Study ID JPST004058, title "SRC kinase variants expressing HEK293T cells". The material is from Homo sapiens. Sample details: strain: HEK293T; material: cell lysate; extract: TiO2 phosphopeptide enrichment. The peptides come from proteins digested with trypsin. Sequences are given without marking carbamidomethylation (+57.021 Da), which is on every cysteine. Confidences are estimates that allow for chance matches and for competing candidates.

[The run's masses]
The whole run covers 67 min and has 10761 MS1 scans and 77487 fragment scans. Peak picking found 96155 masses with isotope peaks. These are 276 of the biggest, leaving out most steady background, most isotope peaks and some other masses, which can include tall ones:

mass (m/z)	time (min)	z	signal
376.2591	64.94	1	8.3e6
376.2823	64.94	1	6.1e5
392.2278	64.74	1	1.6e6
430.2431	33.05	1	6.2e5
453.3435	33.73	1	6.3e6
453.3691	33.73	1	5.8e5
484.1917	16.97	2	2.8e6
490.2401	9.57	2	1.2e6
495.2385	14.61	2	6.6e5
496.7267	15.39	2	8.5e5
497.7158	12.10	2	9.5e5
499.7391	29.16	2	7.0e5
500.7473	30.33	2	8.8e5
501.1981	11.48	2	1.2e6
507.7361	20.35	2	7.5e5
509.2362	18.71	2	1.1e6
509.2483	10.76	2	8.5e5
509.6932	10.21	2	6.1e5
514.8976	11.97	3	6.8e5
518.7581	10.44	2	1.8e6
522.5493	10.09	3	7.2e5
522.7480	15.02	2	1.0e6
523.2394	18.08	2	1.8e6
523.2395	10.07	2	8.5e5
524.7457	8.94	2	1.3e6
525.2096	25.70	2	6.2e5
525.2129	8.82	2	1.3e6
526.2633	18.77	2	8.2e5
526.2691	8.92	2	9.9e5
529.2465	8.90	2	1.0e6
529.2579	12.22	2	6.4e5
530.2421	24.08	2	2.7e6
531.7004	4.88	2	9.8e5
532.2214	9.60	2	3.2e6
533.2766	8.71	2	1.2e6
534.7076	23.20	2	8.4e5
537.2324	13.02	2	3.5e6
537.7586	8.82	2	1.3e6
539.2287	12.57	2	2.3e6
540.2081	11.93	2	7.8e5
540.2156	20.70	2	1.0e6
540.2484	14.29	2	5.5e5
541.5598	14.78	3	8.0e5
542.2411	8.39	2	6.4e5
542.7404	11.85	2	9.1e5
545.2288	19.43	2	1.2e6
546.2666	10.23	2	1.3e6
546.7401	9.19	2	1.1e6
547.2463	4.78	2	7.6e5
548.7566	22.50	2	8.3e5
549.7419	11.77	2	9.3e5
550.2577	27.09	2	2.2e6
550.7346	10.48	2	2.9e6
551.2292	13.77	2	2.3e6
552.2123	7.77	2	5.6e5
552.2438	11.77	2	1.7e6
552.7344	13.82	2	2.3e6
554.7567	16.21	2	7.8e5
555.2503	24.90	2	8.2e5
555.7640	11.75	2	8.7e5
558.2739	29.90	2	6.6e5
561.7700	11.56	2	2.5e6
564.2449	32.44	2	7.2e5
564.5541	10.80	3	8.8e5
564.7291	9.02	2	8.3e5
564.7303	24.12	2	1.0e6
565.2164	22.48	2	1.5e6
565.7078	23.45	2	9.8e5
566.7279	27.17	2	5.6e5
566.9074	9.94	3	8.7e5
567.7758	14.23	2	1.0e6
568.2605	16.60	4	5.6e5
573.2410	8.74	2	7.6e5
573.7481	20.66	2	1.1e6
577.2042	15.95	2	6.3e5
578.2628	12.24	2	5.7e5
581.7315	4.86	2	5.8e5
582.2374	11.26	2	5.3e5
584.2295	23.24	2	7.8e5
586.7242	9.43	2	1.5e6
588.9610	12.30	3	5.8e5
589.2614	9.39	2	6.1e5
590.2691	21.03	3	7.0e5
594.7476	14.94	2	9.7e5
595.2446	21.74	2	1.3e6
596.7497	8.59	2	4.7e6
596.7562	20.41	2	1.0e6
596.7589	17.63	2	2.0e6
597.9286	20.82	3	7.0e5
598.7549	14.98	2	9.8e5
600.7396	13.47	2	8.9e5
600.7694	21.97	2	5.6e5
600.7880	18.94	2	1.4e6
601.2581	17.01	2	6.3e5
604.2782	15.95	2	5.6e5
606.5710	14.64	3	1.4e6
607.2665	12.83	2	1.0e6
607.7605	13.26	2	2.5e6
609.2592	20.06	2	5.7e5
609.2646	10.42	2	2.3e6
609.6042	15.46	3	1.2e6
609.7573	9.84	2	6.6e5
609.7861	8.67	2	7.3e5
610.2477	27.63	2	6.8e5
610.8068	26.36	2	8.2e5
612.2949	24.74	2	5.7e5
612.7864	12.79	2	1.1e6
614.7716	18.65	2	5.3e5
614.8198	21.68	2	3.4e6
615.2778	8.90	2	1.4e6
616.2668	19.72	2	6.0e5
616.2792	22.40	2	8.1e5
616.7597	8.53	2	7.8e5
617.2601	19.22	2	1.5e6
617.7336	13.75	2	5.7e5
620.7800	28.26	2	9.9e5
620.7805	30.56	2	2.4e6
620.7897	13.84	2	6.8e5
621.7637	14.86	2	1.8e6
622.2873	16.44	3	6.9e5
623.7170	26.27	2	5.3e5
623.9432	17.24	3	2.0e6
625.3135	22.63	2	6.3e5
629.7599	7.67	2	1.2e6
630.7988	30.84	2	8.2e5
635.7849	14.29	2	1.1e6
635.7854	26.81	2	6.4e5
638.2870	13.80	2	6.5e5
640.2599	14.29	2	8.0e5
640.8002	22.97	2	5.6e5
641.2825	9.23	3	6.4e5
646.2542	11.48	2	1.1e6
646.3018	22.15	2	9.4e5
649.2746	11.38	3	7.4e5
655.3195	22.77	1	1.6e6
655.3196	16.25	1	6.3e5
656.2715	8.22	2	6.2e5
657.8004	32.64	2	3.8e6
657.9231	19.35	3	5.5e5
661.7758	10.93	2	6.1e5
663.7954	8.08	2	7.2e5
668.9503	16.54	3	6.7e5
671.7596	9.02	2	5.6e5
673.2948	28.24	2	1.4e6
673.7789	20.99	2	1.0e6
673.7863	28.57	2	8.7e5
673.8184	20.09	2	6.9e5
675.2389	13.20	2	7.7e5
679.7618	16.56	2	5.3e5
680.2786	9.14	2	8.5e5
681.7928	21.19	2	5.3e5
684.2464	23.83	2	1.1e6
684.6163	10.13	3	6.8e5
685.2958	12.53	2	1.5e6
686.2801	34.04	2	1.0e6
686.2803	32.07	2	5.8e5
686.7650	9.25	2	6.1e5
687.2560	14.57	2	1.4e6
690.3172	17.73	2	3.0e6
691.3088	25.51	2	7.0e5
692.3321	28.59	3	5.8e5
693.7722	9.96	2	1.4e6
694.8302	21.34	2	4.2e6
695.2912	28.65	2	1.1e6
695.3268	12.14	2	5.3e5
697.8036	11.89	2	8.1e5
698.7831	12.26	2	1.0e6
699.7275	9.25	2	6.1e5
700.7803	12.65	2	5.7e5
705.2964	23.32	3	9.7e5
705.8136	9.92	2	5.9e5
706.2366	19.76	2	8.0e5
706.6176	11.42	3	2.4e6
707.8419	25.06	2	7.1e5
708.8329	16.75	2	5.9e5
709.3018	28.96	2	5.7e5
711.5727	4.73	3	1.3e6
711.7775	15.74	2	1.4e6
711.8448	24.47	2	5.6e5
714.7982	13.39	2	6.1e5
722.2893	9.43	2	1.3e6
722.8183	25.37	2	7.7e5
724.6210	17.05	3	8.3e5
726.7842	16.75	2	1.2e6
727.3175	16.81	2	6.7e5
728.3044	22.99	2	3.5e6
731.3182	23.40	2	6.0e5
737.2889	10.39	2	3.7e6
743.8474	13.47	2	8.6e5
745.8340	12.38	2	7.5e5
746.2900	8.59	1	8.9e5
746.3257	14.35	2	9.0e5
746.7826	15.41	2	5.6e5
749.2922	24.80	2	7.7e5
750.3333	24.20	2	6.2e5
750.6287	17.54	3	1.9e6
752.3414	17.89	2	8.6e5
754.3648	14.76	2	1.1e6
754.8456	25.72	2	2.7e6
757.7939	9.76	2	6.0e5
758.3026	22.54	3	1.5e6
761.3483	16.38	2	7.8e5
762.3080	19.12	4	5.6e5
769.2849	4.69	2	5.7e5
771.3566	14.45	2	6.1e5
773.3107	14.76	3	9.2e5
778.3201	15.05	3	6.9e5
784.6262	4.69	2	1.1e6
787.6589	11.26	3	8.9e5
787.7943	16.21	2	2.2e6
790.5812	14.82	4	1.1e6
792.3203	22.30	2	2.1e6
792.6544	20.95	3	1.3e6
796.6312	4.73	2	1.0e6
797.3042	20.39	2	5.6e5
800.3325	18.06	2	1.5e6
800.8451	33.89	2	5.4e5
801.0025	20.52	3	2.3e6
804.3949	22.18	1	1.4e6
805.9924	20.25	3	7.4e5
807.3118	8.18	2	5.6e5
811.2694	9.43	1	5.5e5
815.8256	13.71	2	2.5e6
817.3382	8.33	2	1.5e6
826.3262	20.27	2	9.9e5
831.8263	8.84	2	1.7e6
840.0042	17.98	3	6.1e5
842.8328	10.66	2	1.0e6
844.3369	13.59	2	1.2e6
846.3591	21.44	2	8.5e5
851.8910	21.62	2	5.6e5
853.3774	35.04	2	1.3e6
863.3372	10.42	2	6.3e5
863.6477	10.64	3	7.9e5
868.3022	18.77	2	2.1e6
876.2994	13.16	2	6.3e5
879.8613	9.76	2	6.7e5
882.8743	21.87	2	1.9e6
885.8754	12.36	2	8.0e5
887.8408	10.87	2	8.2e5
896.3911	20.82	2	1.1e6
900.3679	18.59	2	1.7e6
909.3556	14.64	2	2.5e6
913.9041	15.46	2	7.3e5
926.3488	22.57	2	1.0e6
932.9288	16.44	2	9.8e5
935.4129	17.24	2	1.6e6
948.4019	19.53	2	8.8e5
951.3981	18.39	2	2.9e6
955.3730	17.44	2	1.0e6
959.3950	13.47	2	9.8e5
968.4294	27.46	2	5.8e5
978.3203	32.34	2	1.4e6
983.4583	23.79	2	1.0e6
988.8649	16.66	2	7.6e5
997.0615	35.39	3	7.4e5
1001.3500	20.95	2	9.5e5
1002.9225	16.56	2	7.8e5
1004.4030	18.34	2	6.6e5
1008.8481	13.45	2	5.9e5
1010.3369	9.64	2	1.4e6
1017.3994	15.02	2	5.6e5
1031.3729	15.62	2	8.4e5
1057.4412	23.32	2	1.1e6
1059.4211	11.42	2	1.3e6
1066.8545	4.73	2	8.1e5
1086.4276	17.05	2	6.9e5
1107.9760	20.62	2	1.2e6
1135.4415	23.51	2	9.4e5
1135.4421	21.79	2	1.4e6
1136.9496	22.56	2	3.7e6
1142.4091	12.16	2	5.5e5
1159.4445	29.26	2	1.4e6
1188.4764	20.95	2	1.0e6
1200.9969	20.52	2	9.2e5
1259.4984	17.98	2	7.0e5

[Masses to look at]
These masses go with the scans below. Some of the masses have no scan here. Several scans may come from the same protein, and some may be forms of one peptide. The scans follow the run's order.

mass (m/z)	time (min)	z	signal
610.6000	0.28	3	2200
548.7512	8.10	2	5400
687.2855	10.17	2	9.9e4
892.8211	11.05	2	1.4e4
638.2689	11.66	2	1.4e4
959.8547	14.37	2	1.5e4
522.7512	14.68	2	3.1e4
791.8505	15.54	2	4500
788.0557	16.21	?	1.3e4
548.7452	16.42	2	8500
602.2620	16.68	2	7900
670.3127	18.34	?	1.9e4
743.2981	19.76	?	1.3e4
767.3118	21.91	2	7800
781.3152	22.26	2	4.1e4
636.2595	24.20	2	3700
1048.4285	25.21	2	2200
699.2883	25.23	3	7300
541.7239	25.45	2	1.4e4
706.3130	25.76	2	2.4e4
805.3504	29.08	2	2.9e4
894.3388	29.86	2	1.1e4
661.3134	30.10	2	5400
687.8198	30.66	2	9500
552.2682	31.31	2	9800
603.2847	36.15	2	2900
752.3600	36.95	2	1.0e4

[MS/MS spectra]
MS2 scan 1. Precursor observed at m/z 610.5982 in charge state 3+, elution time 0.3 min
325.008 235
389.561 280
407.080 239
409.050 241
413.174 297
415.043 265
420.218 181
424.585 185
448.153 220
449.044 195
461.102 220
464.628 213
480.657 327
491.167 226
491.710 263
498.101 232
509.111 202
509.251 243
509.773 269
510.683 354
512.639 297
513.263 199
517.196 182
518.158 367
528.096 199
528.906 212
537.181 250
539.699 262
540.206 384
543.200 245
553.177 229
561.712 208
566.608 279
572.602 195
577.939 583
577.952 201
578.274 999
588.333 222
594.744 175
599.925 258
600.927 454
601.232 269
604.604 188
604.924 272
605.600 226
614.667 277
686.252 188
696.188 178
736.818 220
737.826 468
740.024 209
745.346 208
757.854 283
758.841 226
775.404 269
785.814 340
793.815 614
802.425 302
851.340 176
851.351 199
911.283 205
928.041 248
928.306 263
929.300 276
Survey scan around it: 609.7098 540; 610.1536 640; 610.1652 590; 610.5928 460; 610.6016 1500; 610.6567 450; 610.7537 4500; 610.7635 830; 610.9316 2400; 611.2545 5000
Peaks accounted for:
588.333 y5
851.351 y15++
928.306 b8
686.252 b12++
793.815 b14++
911.283 b8-NH3
577.939 precursor-H3PO4+++
604.604 precursor-H2O+++
604.924 precursor-NH3+++
578.274 precursor-H3PO4+++ isotope
Candidate: KADS[+79.9663]DSEDKGEESKPK
Estimated confidence: 60%
Competing matches: KADSDS[+79.9663]EDKGEESKPK - 25%; KADSDSEDKGEES[+79.9663]KPK - 5%
Localization is not certain.

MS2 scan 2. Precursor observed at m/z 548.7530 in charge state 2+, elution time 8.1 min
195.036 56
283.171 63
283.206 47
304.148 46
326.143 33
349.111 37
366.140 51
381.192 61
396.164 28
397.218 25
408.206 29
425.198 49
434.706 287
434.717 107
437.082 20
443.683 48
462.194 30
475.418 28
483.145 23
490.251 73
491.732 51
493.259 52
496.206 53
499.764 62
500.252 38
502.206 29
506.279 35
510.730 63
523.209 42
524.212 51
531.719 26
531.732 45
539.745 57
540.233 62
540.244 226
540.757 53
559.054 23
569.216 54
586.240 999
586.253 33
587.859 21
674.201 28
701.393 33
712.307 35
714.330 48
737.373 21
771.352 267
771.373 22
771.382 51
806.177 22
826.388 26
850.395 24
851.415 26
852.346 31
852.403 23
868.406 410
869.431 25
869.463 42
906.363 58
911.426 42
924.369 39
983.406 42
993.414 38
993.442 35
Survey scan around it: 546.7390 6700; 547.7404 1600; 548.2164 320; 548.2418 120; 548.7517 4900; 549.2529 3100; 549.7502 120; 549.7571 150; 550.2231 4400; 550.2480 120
Peaks accounted for:
586.240 y4
714.330 y5
771.352 y6
868.406 y7
434.706 y7++
491.732 y8++
326.143 b3
569.216 y4-NH3
366.140 b4-NH3
499.764 precursor-H3PO4++
539.745 precursor-H2O++
540.233 precursor-NH3++
397.218 internal NPGK
Candidate: NNPGKPY[+79.9663]AR
Estimated confidence: 99%
Competing matches: none close

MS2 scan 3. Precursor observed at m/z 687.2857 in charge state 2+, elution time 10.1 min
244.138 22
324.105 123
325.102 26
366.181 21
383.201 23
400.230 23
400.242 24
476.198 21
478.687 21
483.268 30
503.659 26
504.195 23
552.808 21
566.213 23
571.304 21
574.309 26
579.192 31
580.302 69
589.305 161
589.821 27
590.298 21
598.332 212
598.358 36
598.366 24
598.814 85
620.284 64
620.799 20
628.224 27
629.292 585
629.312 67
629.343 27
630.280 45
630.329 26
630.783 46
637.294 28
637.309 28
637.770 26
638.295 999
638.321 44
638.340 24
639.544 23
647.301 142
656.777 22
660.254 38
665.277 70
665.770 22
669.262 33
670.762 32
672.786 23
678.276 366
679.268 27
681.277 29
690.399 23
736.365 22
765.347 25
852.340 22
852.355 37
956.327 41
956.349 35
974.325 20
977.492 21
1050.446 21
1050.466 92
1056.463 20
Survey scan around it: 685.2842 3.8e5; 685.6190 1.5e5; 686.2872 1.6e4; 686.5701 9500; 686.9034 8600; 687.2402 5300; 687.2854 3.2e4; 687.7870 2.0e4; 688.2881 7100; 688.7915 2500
Peaks accounted for:
400.230 y3
598.332 y5
852.355 y7
1050.466 y9
324.105 b2
974.325 b8
383.201 y3-NH3
483.268 y4-H2O
504.195 b4-H2O
956.327 b8-H2O
638.295 precursor-H3PO4++
678.276 precursor-H2O++
Candidate: RS[+79.9663]PTSS[+79.9663]PTPQR
Estimated confidence: 75%
Competing matches: RS[+79.9663]PTS[+79.9663]SPTPQR - 10%; other - 15%
Localization is not certain.

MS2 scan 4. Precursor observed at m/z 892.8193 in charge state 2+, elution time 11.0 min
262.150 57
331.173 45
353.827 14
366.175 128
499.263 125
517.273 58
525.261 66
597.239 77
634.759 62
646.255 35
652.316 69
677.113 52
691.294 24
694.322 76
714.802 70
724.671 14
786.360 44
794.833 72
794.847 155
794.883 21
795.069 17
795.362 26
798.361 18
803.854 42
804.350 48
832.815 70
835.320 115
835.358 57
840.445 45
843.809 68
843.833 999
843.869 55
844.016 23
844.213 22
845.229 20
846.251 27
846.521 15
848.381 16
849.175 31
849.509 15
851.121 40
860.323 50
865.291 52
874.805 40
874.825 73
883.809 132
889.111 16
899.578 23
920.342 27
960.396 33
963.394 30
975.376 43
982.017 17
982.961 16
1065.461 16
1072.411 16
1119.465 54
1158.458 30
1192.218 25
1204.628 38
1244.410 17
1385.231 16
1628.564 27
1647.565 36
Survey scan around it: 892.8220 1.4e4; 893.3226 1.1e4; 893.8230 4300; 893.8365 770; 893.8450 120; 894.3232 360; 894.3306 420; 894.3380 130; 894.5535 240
Peaks accounted for:
262.150 y2
597.239 y5
865.291 y7
1647.565 y14
366.175 b3
920.342 b8
331.173 y3-H3PO4
499.263 y5-H3PO4
694.322 b7-H3PO4
843.833 precursor-H3PO4++
883.809 precursor-H2O++
Candidate: HEVS[+79.9663]ASTQST[+79.9663]PAS[+79.9663]SR
Estimated confidence: 25%
Competing matches: HEVSAS[+79.9663]TQST[+79.9663]PAS[+79.9663]SR - 20%; HEVS[+79.9663]ASTQS[+79.9663]TPAS[+79.9663]SR - 10%; HEVSAS[+79.9663]TQS[+79.9663]TPAS[+79.9663]SR - 10%; other - 35%
Localization is not certain.

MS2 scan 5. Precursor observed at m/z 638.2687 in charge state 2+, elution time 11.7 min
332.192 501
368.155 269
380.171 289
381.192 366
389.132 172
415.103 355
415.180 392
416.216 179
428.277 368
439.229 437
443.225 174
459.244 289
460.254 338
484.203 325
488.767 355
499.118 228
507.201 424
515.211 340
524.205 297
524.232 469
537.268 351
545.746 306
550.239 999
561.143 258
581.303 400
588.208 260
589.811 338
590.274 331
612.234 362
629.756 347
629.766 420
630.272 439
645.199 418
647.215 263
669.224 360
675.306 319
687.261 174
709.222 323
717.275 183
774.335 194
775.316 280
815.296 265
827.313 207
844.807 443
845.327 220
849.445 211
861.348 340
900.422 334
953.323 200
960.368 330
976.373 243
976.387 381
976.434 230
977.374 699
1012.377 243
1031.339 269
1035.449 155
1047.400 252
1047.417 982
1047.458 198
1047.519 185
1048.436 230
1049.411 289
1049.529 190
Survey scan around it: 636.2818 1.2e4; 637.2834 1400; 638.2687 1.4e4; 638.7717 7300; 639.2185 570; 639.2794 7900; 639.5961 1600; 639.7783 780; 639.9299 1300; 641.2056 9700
Peaks accounted for:
332.192 y3
460.254 y4
861.348 y7
976.373 y8
1047.417 y9
524.205 y9++
415.180 b4
443.225 y4-NH3
515.211 y9-H2O++
484.203 b5-H2O
629.756 precursor-NH3++
Candidate: EVADSY[+79.9663]AQNAK
Estimated confidence: 90%
Competing matches: EVADS[+79.9663]YAQNAK - 5%
Localization is not certain.

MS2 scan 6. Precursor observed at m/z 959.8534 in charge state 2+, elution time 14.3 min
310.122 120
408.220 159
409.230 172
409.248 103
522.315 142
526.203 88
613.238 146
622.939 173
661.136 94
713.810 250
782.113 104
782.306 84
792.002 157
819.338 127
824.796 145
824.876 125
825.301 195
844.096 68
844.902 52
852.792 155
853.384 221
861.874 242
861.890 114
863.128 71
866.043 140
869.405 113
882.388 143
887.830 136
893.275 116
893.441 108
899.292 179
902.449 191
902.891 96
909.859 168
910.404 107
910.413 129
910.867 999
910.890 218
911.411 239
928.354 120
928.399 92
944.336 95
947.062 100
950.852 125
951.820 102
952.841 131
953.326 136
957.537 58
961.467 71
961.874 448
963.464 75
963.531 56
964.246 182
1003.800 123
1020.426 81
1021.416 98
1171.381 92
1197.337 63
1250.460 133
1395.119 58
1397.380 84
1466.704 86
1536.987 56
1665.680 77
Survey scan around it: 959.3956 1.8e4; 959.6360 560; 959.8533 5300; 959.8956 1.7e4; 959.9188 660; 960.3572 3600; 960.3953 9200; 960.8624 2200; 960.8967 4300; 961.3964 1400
Peaks accounted for:
409.230 y3
522.315 y4
1020.426 y8
887.830 y15++
899.292 b9
1397.380 b13
910.867 precursor-H3PO4++
950.852 precursor-H2O++
Candidate: GSS[+79.9663]DGRGSDS[+79.9663]ESDLPHR
Estimated confidence: 25%
Competing matches: GSS[+79.9663]DGRGSDSES[+79.9663]DLPHR - 25%; GSSDGRGS[+79.9663]DSES[+79.9663]DLPHR - 15%; GSSDGRGS[+79.9663]DS[+79.9663]ESDLPHR - 10%; other - 25%
Localization is not certain.

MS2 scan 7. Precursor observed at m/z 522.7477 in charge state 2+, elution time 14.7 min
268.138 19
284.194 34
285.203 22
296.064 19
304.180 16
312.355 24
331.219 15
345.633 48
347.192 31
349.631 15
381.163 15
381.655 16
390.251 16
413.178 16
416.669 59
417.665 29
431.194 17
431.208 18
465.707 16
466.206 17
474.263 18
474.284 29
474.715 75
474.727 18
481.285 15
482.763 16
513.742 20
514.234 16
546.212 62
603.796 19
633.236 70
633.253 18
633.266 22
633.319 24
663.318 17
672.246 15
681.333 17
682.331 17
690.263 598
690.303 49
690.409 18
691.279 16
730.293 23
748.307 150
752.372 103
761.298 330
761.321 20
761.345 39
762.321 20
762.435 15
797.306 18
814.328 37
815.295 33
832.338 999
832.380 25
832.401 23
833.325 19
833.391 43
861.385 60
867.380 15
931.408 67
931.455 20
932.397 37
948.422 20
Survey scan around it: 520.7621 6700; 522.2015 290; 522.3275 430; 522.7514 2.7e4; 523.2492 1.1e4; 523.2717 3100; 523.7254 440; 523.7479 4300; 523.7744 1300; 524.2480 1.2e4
Peaks accounted for:
546.212 y3
633.236 y4
690.263 y5
345.633 y5++
761.298 y6
832.338 y7
416.669 y7++
931.408 y8
466.206 y8++
284.194 b3
672.246 y5-H2O
814.328 y7-H2O
815.295 y7-NH3
481.285 b6-H2O
513.742 precursor-H2O++
514.234 precursor-NH3++
Candidate: LVAAGSY[+79.9663]QR
Estimated confidence: 99%
Competing matches: none close

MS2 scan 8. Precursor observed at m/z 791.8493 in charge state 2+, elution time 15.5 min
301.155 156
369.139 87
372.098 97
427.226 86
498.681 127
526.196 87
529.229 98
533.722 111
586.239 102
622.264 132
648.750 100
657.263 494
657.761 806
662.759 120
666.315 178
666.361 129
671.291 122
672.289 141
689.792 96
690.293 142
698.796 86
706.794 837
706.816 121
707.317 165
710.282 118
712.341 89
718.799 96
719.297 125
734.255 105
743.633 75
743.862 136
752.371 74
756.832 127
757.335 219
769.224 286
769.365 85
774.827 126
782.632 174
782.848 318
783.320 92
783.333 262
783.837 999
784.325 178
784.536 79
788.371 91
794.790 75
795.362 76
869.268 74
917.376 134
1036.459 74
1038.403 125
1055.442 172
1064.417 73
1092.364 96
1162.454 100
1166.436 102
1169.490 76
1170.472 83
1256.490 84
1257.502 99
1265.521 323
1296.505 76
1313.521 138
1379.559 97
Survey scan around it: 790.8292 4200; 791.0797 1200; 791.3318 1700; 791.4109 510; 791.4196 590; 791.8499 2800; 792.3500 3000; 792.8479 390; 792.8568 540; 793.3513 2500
Peaks accounted for:
917.376 y7
1256.490 y10
1313.521 y11
657.263 y11++
706.794 y12++
666.315 b7
795.362 b8
1038.403 b9
1166.436 b10
1265.521 b11
1379.559 b12
690.293 b12++
718.799 b13++
301.155 y3-NH3
1296.505 y11-NH3
648.750 y11-NH3++
710.282 b13-NH3++
782.848 precursor-H2O++
783.333 precursor-NH3++
719.297 b13++ isotope
1257.502 y10 isotope
Candidate: AVVGSDHEY[+79.9663]QVNGK
Estimated confidence: 99%
Competing matches: none close

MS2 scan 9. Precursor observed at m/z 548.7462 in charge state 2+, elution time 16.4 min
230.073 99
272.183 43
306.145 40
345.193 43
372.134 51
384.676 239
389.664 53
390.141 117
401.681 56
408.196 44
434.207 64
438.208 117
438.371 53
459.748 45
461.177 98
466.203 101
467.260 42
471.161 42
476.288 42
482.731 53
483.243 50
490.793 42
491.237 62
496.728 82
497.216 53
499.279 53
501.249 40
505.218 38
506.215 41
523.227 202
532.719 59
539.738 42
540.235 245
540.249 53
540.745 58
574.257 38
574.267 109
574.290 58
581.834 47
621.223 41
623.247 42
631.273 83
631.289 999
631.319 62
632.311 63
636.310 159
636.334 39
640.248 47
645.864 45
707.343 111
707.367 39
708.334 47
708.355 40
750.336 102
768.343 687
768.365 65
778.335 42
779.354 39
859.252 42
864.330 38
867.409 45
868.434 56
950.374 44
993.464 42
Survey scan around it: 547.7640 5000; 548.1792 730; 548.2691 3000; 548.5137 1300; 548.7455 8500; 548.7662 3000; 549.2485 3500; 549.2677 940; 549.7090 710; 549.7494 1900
Peaks accounted for:
390.141 y2
461.177 y3
574.267 y4
631.289 y5
768.343 y6
384.676 y6++
867.409 y7
434.207 y7++
491.237 y8++
230.073 b2
466.203 b4
523.227 b5
636.310 b6
707.343 b7
950.374 b8
505.218 b5-H2O
438.208 a4
539.738 precursor-H2O++
540.235 precursor-NH3++
408.196 internal NVHG
Candidate: DNVHGLAY[+79.9663]K
Estimated confidence: 99%
Competing matches: none close

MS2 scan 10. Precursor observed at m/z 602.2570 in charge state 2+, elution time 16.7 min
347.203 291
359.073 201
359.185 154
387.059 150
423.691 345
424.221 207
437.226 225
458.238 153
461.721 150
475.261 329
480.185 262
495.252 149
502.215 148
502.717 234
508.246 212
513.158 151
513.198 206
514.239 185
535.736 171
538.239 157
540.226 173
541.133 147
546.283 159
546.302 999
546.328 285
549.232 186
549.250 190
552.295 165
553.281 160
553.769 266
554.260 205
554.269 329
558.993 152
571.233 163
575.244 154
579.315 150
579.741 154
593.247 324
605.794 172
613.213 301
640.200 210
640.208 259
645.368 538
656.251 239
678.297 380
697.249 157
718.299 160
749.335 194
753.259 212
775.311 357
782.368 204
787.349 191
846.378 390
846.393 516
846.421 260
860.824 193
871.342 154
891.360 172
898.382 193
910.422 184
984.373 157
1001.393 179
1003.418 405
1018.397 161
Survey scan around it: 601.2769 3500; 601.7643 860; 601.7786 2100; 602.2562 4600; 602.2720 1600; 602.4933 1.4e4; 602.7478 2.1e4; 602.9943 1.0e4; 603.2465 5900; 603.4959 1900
Peaks accounted for:
347.203 y3
475.261 y4
546.302 y5
645.368 y6
1003.418 y8
502.215 y8++
458.238 y4-NH3
541.133 b4-H2O
640.200 b5-H2O
593.247 precursor-H2O++
Candidate: EADY[+79.9663]VAQATR
Estimated confidence: 99%
Competing matches: none close

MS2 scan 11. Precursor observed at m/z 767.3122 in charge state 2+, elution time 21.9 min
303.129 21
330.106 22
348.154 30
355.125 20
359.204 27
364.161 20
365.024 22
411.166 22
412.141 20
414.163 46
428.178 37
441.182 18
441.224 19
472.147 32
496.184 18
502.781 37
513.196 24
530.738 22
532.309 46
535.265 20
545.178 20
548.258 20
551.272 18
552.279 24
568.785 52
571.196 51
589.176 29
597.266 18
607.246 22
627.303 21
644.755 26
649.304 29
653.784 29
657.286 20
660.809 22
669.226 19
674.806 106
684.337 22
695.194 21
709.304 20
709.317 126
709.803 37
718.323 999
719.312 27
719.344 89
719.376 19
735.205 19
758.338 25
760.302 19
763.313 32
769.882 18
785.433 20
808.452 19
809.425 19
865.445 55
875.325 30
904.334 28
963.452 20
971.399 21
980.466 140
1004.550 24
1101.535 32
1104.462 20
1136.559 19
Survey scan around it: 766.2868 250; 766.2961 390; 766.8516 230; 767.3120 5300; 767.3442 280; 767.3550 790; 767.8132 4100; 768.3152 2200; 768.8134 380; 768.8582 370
Peaks accounted for:
532.309 y5
865.445 y8
980.466 y9
1136.559 y11
568.785 y11++
709.803 y13++
963.452 y9-NH3
660.809 y13-H3PO4++
571.196 b6-H3PO4
904.334 b9-H3PO4
718.323 precursor-H3PO4++
348.154 internal FEA
Candidate: DS[+79.9663]DGVDGFEAEGKK
Estimated confidence: 90%
Competing matches: none close

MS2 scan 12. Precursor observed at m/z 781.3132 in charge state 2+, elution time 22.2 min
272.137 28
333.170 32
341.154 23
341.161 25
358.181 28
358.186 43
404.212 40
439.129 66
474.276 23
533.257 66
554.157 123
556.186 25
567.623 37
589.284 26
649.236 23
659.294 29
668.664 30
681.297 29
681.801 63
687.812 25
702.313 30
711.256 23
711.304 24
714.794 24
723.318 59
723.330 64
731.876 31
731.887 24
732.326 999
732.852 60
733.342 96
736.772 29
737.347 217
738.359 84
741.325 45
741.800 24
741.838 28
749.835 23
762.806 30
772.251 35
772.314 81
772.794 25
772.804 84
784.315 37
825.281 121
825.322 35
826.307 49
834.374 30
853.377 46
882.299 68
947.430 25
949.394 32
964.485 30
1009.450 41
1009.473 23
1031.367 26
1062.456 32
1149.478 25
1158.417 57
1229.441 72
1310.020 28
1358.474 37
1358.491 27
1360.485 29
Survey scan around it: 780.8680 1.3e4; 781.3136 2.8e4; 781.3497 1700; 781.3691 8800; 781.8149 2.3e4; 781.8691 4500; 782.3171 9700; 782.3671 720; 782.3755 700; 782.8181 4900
Peaks accounted for:
404.212 y4
533.257 y5
737.347 y7
272.137 b2
439.129 b3
554.157 b4
825.281 b7
882.299 b8
1158.417 b10
1229.441 b11
1358.491 b12
834.374 y8-H2O
341.154 b3-H3PO4
784.315 b8-H3PO4
732.326 precursor-H3PO4++
772.314 precursor-H2O++
772.794 precursor-NH3++
Candidate: RDS[+79.9663]DGVDGFEAEGK
Estimated confidence: 99%
Competing matches: none close

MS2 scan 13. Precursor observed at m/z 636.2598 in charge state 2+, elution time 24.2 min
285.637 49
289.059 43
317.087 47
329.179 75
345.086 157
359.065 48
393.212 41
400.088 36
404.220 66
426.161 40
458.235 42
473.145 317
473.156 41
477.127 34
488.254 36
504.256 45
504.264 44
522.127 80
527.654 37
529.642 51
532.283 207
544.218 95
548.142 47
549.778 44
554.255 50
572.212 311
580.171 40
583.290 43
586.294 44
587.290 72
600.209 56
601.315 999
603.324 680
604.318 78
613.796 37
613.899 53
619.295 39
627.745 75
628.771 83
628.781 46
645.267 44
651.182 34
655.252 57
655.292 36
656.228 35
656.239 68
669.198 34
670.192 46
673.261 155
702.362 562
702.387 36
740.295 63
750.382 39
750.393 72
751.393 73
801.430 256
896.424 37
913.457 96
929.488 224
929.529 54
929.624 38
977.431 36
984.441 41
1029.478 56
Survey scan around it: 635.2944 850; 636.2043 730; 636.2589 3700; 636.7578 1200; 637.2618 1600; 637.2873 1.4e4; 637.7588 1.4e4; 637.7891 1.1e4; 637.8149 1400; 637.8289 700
Peaks accounted for:
532.283 y4
603.324 y5
750.393 y6
913.457 y7
359.065 b2
522.127 b3
669.198 b4
586.294 y5-NH3
896.424 y7-NH3
651.182 b4-H2O
627.745 precursor-NH3++
Candidate: Y[+79.9663]DYFAQQTR
Estimated confidence: 98%
Competing matches: none close

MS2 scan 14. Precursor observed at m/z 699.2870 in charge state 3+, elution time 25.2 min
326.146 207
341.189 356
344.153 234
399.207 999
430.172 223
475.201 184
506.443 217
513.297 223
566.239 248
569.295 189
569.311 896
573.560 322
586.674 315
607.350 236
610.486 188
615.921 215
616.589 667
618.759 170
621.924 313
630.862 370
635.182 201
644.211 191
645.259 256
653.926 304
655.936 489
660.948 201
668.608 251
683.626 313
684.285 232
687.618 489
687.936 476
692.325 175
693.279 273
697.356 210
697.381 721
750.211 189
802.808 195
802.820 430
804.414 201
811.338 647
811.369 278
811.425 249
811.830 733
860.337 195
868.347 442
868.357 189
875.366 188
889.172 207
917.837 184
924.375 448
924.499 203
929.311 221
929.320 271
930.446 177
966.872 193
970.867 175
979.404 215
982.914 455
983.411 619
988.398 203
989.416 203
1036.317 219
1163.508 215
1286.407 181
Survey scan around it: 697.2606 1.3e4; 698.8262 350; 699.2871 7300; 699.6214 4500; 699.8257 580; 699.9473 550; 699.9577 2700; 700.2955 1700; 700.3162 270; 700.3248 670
Peaks accounted for:
399.207 y3
569.311 y5
697.381 y6
924.499 y8
811.338 y12++
868.357 y13++
621.924 y14+++
982.914 y15++
475.201 b4
929.320 b7
1286.407 b9
802.820 y12-NH3++
693.279 precursor-H2O+++
326.146 internal NPN
983.411 y15++ isotope
Candidate: MTQNPNY[+79.9663]Y[+79.9663]NLQGISHR
Estimated confidence: 99%
Competing matches: none close

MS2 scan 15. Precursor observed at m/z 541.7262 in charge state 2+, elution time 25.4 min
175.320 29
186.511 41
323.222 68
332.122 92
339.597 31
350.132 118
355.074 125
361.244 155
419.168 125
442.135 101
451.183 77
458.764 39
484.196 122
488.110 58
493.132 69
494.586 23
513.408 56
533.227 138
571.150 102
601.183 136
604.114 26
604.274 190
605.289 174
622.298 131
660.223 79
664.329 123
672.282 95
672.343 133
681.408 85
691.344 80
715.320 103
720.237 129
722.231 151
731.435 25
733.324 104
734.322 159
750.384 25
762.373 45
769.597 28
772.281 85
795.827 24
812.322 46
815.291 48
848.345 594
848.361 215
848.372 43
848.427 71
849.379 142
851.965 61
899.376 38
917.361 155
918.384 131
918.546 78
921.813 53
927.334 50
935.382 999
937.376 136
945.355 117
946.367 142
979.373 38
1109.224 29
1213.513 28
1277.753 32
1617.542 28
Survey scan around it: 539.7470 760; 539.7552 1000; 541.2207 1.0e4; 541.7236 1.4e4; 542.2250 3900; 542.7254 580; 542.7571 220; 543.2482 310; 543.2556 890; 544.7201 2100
Peaks accounted for:
361.244 y3
604.274 y4
733.324 y5
848.345 y6
935.382 y7
350.132 b3
715.320 y5-H2O
917.361 y7-H2O
332.122 b3-H2O
488.110 internal DEY[+79.9663]
Candidate: FSDEY[+79.9663]LTK
Estimated confidence: 99%
Competing matches: none close

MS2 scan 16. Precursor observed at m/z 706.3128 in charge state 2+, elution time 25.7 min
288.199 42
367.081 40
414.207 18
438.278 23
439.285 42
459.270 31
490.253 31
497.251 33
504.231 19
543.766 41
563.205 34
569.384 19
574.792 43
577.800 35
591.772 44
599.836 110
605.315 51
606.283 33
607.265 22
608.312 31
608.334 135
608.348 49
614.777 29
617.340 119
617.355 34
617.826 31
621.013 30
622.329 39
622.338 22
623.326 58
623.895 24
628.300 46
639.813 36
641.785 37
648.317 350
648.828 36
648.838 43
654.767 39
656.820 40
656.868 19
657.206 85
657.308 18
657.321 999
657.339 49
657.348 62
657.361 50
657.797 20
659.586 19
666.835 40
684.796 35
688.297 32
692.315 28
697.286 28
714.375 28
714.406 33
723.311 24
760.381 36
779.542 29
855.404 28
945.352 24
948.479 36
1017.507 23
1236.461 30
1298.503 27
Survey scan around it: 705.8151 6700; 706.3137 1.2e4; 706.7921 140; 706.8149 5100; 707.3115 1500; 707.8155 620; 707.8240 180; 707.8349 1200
Peaks accounted for:
288.199 y2
459.270 y4
622.329 y5
1298.503 y10
605.315 y5-NH3
563.205 y9-NH3++
438.278 b4-H3PO4
692.315 b6-H3PO4
657.321 precursor-H3PO4++
Candidate: LRS[+79.9663]VSS[+79.9663]YGNIR
Estimated confidence: 50%
Competing matches: LRS[+79.9663]VS[+79.9663]SYGNIR - 35%; LRSVS[+79.9663]S[+79.9663]YGNIR - 10%
Localization is not certain.

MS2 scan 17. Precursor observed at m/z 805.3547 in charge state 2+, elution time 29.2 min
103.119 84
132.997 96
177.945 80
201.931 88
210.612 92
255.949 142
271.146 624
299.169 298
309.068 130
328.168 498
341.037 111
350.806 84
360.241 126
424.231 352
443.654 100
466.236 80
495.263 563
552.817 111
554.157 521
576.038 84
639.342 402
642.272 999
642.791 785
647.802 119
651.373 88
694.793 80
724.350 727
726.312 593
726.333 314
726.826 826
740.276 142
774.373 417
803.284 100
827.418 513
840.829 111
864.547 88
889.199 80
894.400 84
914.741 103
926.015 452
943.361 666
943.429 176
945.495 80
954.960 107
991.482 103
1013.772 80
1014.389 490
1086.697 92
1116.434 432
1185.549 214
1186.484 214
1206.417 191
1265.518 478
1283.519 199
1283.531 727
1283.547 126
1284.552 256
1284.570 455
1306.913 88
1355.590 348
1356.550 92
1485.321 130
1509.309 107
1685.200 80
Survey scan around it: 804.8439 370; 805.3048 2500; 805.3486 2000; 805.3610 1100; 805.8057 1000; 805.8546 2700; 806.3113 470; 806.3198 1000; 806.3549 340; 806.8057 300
Peaks accounted for:
943.361 y7
1014.389 y8
1186.484 y10
1283.531 y11
642.272 y11++
726.312 y13++
495.263 b6
724.350 b9
1265.518 y11-H2O
Candidate: TGPAPATAGFYEY[+79.9663]GK
Estimated confidence: 50%
Competing matches: TGPAPATAGFY[+79.9663]EYGK - 50%
Localization is not certain.

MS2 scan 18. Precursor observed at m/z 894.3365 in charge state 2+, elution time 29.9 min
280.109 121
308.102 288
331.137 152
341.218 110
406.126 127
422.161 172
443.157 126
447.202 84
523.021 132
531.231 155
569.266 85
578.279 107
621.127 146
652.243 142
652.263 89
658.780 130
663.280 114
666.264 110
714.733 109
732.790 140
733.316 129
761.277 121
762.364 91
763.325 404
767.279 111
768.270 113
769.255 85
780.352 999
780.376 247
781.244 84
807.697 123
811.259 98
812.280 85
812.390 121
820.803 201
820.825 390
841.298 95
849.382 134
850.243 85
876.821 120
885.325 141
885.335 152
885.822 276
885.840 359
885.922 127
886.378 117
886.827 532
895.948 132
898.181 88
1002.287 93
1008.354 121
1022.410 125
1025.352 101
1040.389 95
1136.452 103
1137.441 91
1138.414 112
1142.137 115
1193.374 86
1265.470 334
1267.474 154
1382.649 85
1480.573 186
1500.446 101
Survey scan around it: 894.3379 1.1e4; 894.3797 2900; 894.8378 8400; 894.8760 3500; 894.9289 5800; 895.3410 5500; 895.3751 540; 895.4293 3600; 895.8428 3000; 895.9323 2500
Peaks accounted for:
531.231 y3
763.325 y5
1136.452 y8
1265.470 y9
1480.573 y11
820.803 y12++
308.102 b2
652.243 b5
767.279 b6
1025.352 b8
1500.446 b11
812.280 y12-NH3++
280.109 a2
885.335 precursor-H2O++
885.822 precursor-NH3++
Candidate: FCNTEDEETMY[+79.9663]LR
Estimated confidence: 99%
Competing matches: none close

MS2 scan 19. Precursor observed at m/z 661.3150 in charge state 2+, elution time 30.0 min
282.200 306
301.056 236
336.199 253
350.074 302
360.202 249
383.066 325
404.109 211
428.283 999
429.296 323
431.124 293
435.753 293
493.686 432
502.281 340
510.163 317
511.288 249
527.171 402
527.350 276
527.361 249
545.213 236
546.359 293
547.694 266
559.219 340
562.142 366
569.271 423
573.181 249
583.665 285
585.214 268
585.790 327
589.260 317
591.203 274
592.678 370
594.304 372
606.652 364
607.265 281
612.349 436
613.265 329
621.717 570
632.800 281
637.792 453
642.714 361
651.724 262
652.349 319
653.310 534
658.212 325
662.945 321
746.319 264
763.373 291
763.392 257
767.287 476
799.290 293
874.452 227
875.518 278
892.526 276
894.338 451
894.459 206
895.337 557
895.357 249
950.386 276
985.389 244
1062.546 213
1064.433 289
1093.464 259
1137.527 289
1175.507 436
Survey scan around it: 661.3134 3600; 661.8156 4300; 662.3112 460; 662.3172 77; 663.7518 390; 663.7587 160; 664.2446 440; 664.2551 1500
Peaks accounted for:
428.283 y4
527.350 y5
892.526 y8
511.288 y9++
632.800 y10++
301.056 b2
658.212 b5
894.338 b7
1175.507 b10
502.281 y9-H2O++
Candidate: GY[+79.9663]EEVHVPALK
Estimated confidence: 99%
Competing matches: none close

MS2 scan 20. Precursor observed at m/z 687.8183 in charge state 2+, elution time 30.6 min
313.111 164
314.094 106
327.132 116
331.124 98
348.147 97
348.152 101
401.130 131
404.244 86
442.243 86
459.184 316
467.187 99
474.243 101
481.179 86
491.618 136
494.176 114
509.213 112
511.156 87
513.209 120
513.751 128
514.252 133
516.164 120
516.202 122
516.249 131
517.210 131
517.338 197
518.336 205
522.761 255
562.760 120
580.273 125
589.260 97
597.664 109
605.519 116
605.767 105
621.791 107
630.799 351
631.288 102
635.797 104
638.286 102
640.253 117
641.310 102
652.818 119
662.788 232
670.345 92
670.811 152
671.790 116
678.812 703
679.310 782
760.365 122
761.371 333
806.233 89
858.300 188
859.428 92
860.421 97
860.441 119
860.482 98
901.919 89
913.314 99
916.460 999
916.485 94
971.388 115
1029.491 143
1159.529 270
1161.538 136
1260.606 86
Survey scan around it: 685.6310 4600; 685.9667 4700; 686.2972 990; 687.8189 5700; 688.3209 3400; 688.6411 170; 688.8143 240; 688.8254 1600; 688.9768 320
Peaks accounted for:
404.244 y4
517.338 y5
760.365 y6
859.428 y7
916.460 y8
522.761 y9++
1159.529 y10
580.273 y10++
1260.606 y11
630.799 y11++
331.124 b3
459.184 b4
516.202 b5
858.300 b7
971.388 b8
513.751 y9-H2O++
514.252 y9-NH3++
621.791 y11-H2O++
313.111 b3-H2O
314.094 b3-NH3
678.812 precursor-H2O++
679.310 precursor-NH3++
513.209 internal GVY[+79.9663]L
Candidate: NTDQGVY[+79.9663]LGLSK
Estimated confidence: 99%
Competing matches: none close

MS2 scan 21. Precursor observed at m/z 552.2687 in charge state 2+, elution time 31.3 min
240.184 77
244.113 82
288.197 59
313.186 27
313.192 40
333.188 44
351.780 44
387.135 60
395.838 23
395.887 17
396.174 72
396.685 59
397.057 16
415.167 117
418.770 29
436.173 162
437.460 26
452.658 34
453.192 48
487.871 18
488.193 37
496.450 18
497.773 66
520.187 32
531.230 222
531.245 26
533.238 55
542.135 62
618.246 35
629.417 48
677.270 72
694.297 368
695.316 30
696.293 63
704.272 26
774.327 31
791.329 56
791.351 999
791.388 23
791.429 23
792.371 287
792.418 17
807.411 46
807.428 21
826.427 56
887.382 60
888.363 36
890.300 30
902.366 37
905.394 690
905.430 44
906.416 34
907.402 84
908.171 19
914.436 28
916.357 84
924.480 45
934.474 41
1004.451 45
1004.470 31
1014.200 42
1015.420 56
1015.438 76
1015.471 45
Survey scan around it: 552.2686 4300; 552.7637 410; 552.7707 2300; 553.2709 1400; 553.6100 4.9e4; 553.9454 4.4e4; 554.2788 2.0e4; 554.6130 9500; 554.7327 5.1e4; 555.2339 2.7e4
Peaks accounted for:
531.230 y3
694.297 y4
791.351 y5
396.174 y5++
905.394 y6
453.192 y6++
1004.451 y7
313.186 b3
677.270 y4-NH3
774.327 y5-NH3
888.363 y6-NH3
520.187 internal YY[+79.9663]L
Candidate: VVNPYY[+79.9663]LR
Estimated confidence: 99%
Competing matches: none close

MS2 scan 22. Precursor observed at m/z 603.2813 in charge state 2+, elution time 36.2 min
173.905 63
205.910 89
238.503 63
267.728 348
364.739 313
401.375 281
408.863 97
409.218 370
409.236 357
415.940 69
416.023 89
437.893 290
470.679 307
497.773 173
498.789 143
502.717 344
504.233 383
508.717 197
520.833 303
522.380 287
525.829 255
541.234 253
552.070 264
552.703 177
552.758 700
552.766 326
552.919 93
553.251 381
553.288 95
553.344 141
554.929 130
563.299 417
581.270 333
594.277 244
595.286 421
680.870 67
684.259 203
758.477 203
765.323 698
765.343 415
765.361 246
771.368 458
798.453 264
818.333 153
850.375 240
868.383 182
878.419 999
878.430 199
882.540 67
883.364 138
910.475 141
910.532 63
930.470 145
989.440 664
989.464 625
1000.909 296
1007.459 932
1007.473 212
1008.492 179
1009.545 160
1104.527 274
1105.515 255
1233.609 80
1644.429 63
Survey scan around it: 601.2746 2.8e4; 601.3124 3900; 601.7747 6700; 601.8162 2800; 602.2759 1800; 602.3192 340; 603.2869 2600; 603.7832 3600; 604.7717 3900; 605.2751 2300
Peaks accounted for:
409.218 y3
765.323 y5
878.419 y6
1007.459 y7
504.233 y7++
552.758 y8++
684.259 b5
868.383 b7
989.440 y7-H2O
850.375 b7-H2O
594.277 precursor-H2O++
Candidate: TPEIY[+79.9663]LAYR
Estimated confidence: 90%
Competing matches: none close

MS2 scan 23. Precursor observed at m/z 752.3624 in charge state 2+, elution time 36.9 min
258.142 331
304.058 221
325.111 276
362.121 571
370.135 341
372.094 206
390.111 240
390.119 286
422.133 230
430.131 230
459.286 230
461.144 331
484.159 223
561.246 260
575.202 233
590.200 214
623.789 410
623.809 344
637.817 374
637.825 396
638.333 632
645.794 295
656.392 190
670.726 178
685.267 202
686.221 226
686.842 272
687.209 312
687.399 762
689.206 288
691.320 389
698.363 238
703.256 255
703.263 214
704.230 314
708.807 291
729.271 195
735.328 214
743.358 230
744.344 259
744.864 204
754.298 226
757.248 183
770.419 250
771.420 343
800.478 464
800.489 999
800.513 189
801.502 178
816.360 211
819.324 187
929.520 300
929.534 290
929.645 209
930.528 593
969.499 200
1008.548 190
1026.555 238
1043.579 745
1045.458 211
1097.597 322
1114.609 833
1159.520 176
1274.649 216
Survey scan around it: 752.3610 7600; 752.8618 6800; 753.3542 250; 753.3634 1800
Peaks accounted for: no ion series assigned
Candidate: unidentified

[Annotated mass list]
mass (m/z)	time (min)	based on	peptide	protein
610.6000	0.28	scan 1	KADS[+79.9663]DSEDKGEESKPK (site uncertain)	CBX1
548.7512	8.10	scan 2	NNPGKPY[+79.9663]AR	TSEN54
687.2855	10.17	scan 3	RS[+79.9663]PTSS[+79.9663]PTPQR (site uncertain)	DNM1
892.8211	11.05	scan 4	HEVS[+79.9663]ASTQST[+79.9663]PAS[+79.9663]SR (only a guess)	SPTBN1, if the peptide is right
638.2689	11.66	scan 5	EVADSY[+79.9663]AQNAK (site uncertain)	STEEP1
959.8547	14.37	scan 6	GSS[+79.9663]DGRGSDS[+79.9663]ESDLPHR (only a guess)	LIMCH1, if the peptide is right
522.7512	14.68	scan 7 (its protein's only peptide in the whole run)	LVAAGSY[+79.9663]QR	PMF1 (rests on one peptide)
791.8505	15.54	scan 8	AVVGSDHEY[+79.9663]QVNGK	SEPTIN9
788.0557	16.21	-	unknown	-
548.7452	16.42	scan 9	DNVHGLAY[+79.9663]K	GPATCH1
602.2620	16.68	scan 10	EADY[+79.9663]VAQATR	HEBP1
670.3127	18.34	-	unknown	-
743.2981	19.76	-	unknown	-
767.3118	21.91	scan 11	DS[+79.9663]DGVDGFEAEGKK	ZFR
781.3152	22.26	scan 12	RDS[+79.9663]DGVDGFEAEGK	ZFR
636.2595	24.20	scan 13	Y[+79.9663]DYFAQQTR	MIER2 (or a close relative)
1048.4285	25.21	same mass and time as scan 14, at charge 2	MTQNPNY[+79.9663]Y[+79.9663]NLQGISHR	SNRNP200
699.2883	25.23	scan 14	MTQNPNY[+79.9663]Y[+79.9663]NLQGISHR	SNRNP200
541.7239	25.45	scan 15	FSDEY[+79.9663]LTK	MBD4
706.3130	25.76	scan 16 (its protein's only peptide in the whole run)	LRS[+79.9663]VSS[+79.9663]YGNIR (site uncertain)	RPTOR (rests on one peptide)
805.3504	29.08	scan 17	TGPAPATAGFYEY[+79.9663]GK (site uncertain)	RBM20
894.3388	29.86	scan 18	FCNTEDEETMY[+79.9663]LR	STEEP1
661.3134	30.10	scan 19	GY[+79.9663]EEVHVPALK	SNRNP200
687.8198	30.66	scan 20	NTDQGVY[+79.9663]LGLSK	STX5
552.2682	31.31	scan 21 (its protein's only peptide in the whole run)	VVNPYY[+79.9663]LR	PRKAA1 (rests on one peptide)
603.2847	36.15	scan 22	TPEIY[+79.9663]LAYR	SMARCC1 (or a close relative)
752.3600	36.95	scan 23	unknown	-

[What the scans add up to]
- Scans 5 and 18: 2 peptides of STING ER exit protein (STEEP1, Q9H5V9). These scans cover residues 68-80 and 173-183 of its 222 residues.
- Scans 11 and 12: 2 peptides of Zinc finger RNA-binding protein (ZFR, Q96KR1). These scans cover residues 1052-1066 of its 1074 residues.
- Scans 14 and 19: 2 peptides of U5 small nuclear ribonucleoprotein 200 kDa helicase (SNRNP200, O75643). These scans cover residues 441-451 and 1764-1779 of its 2136 residues.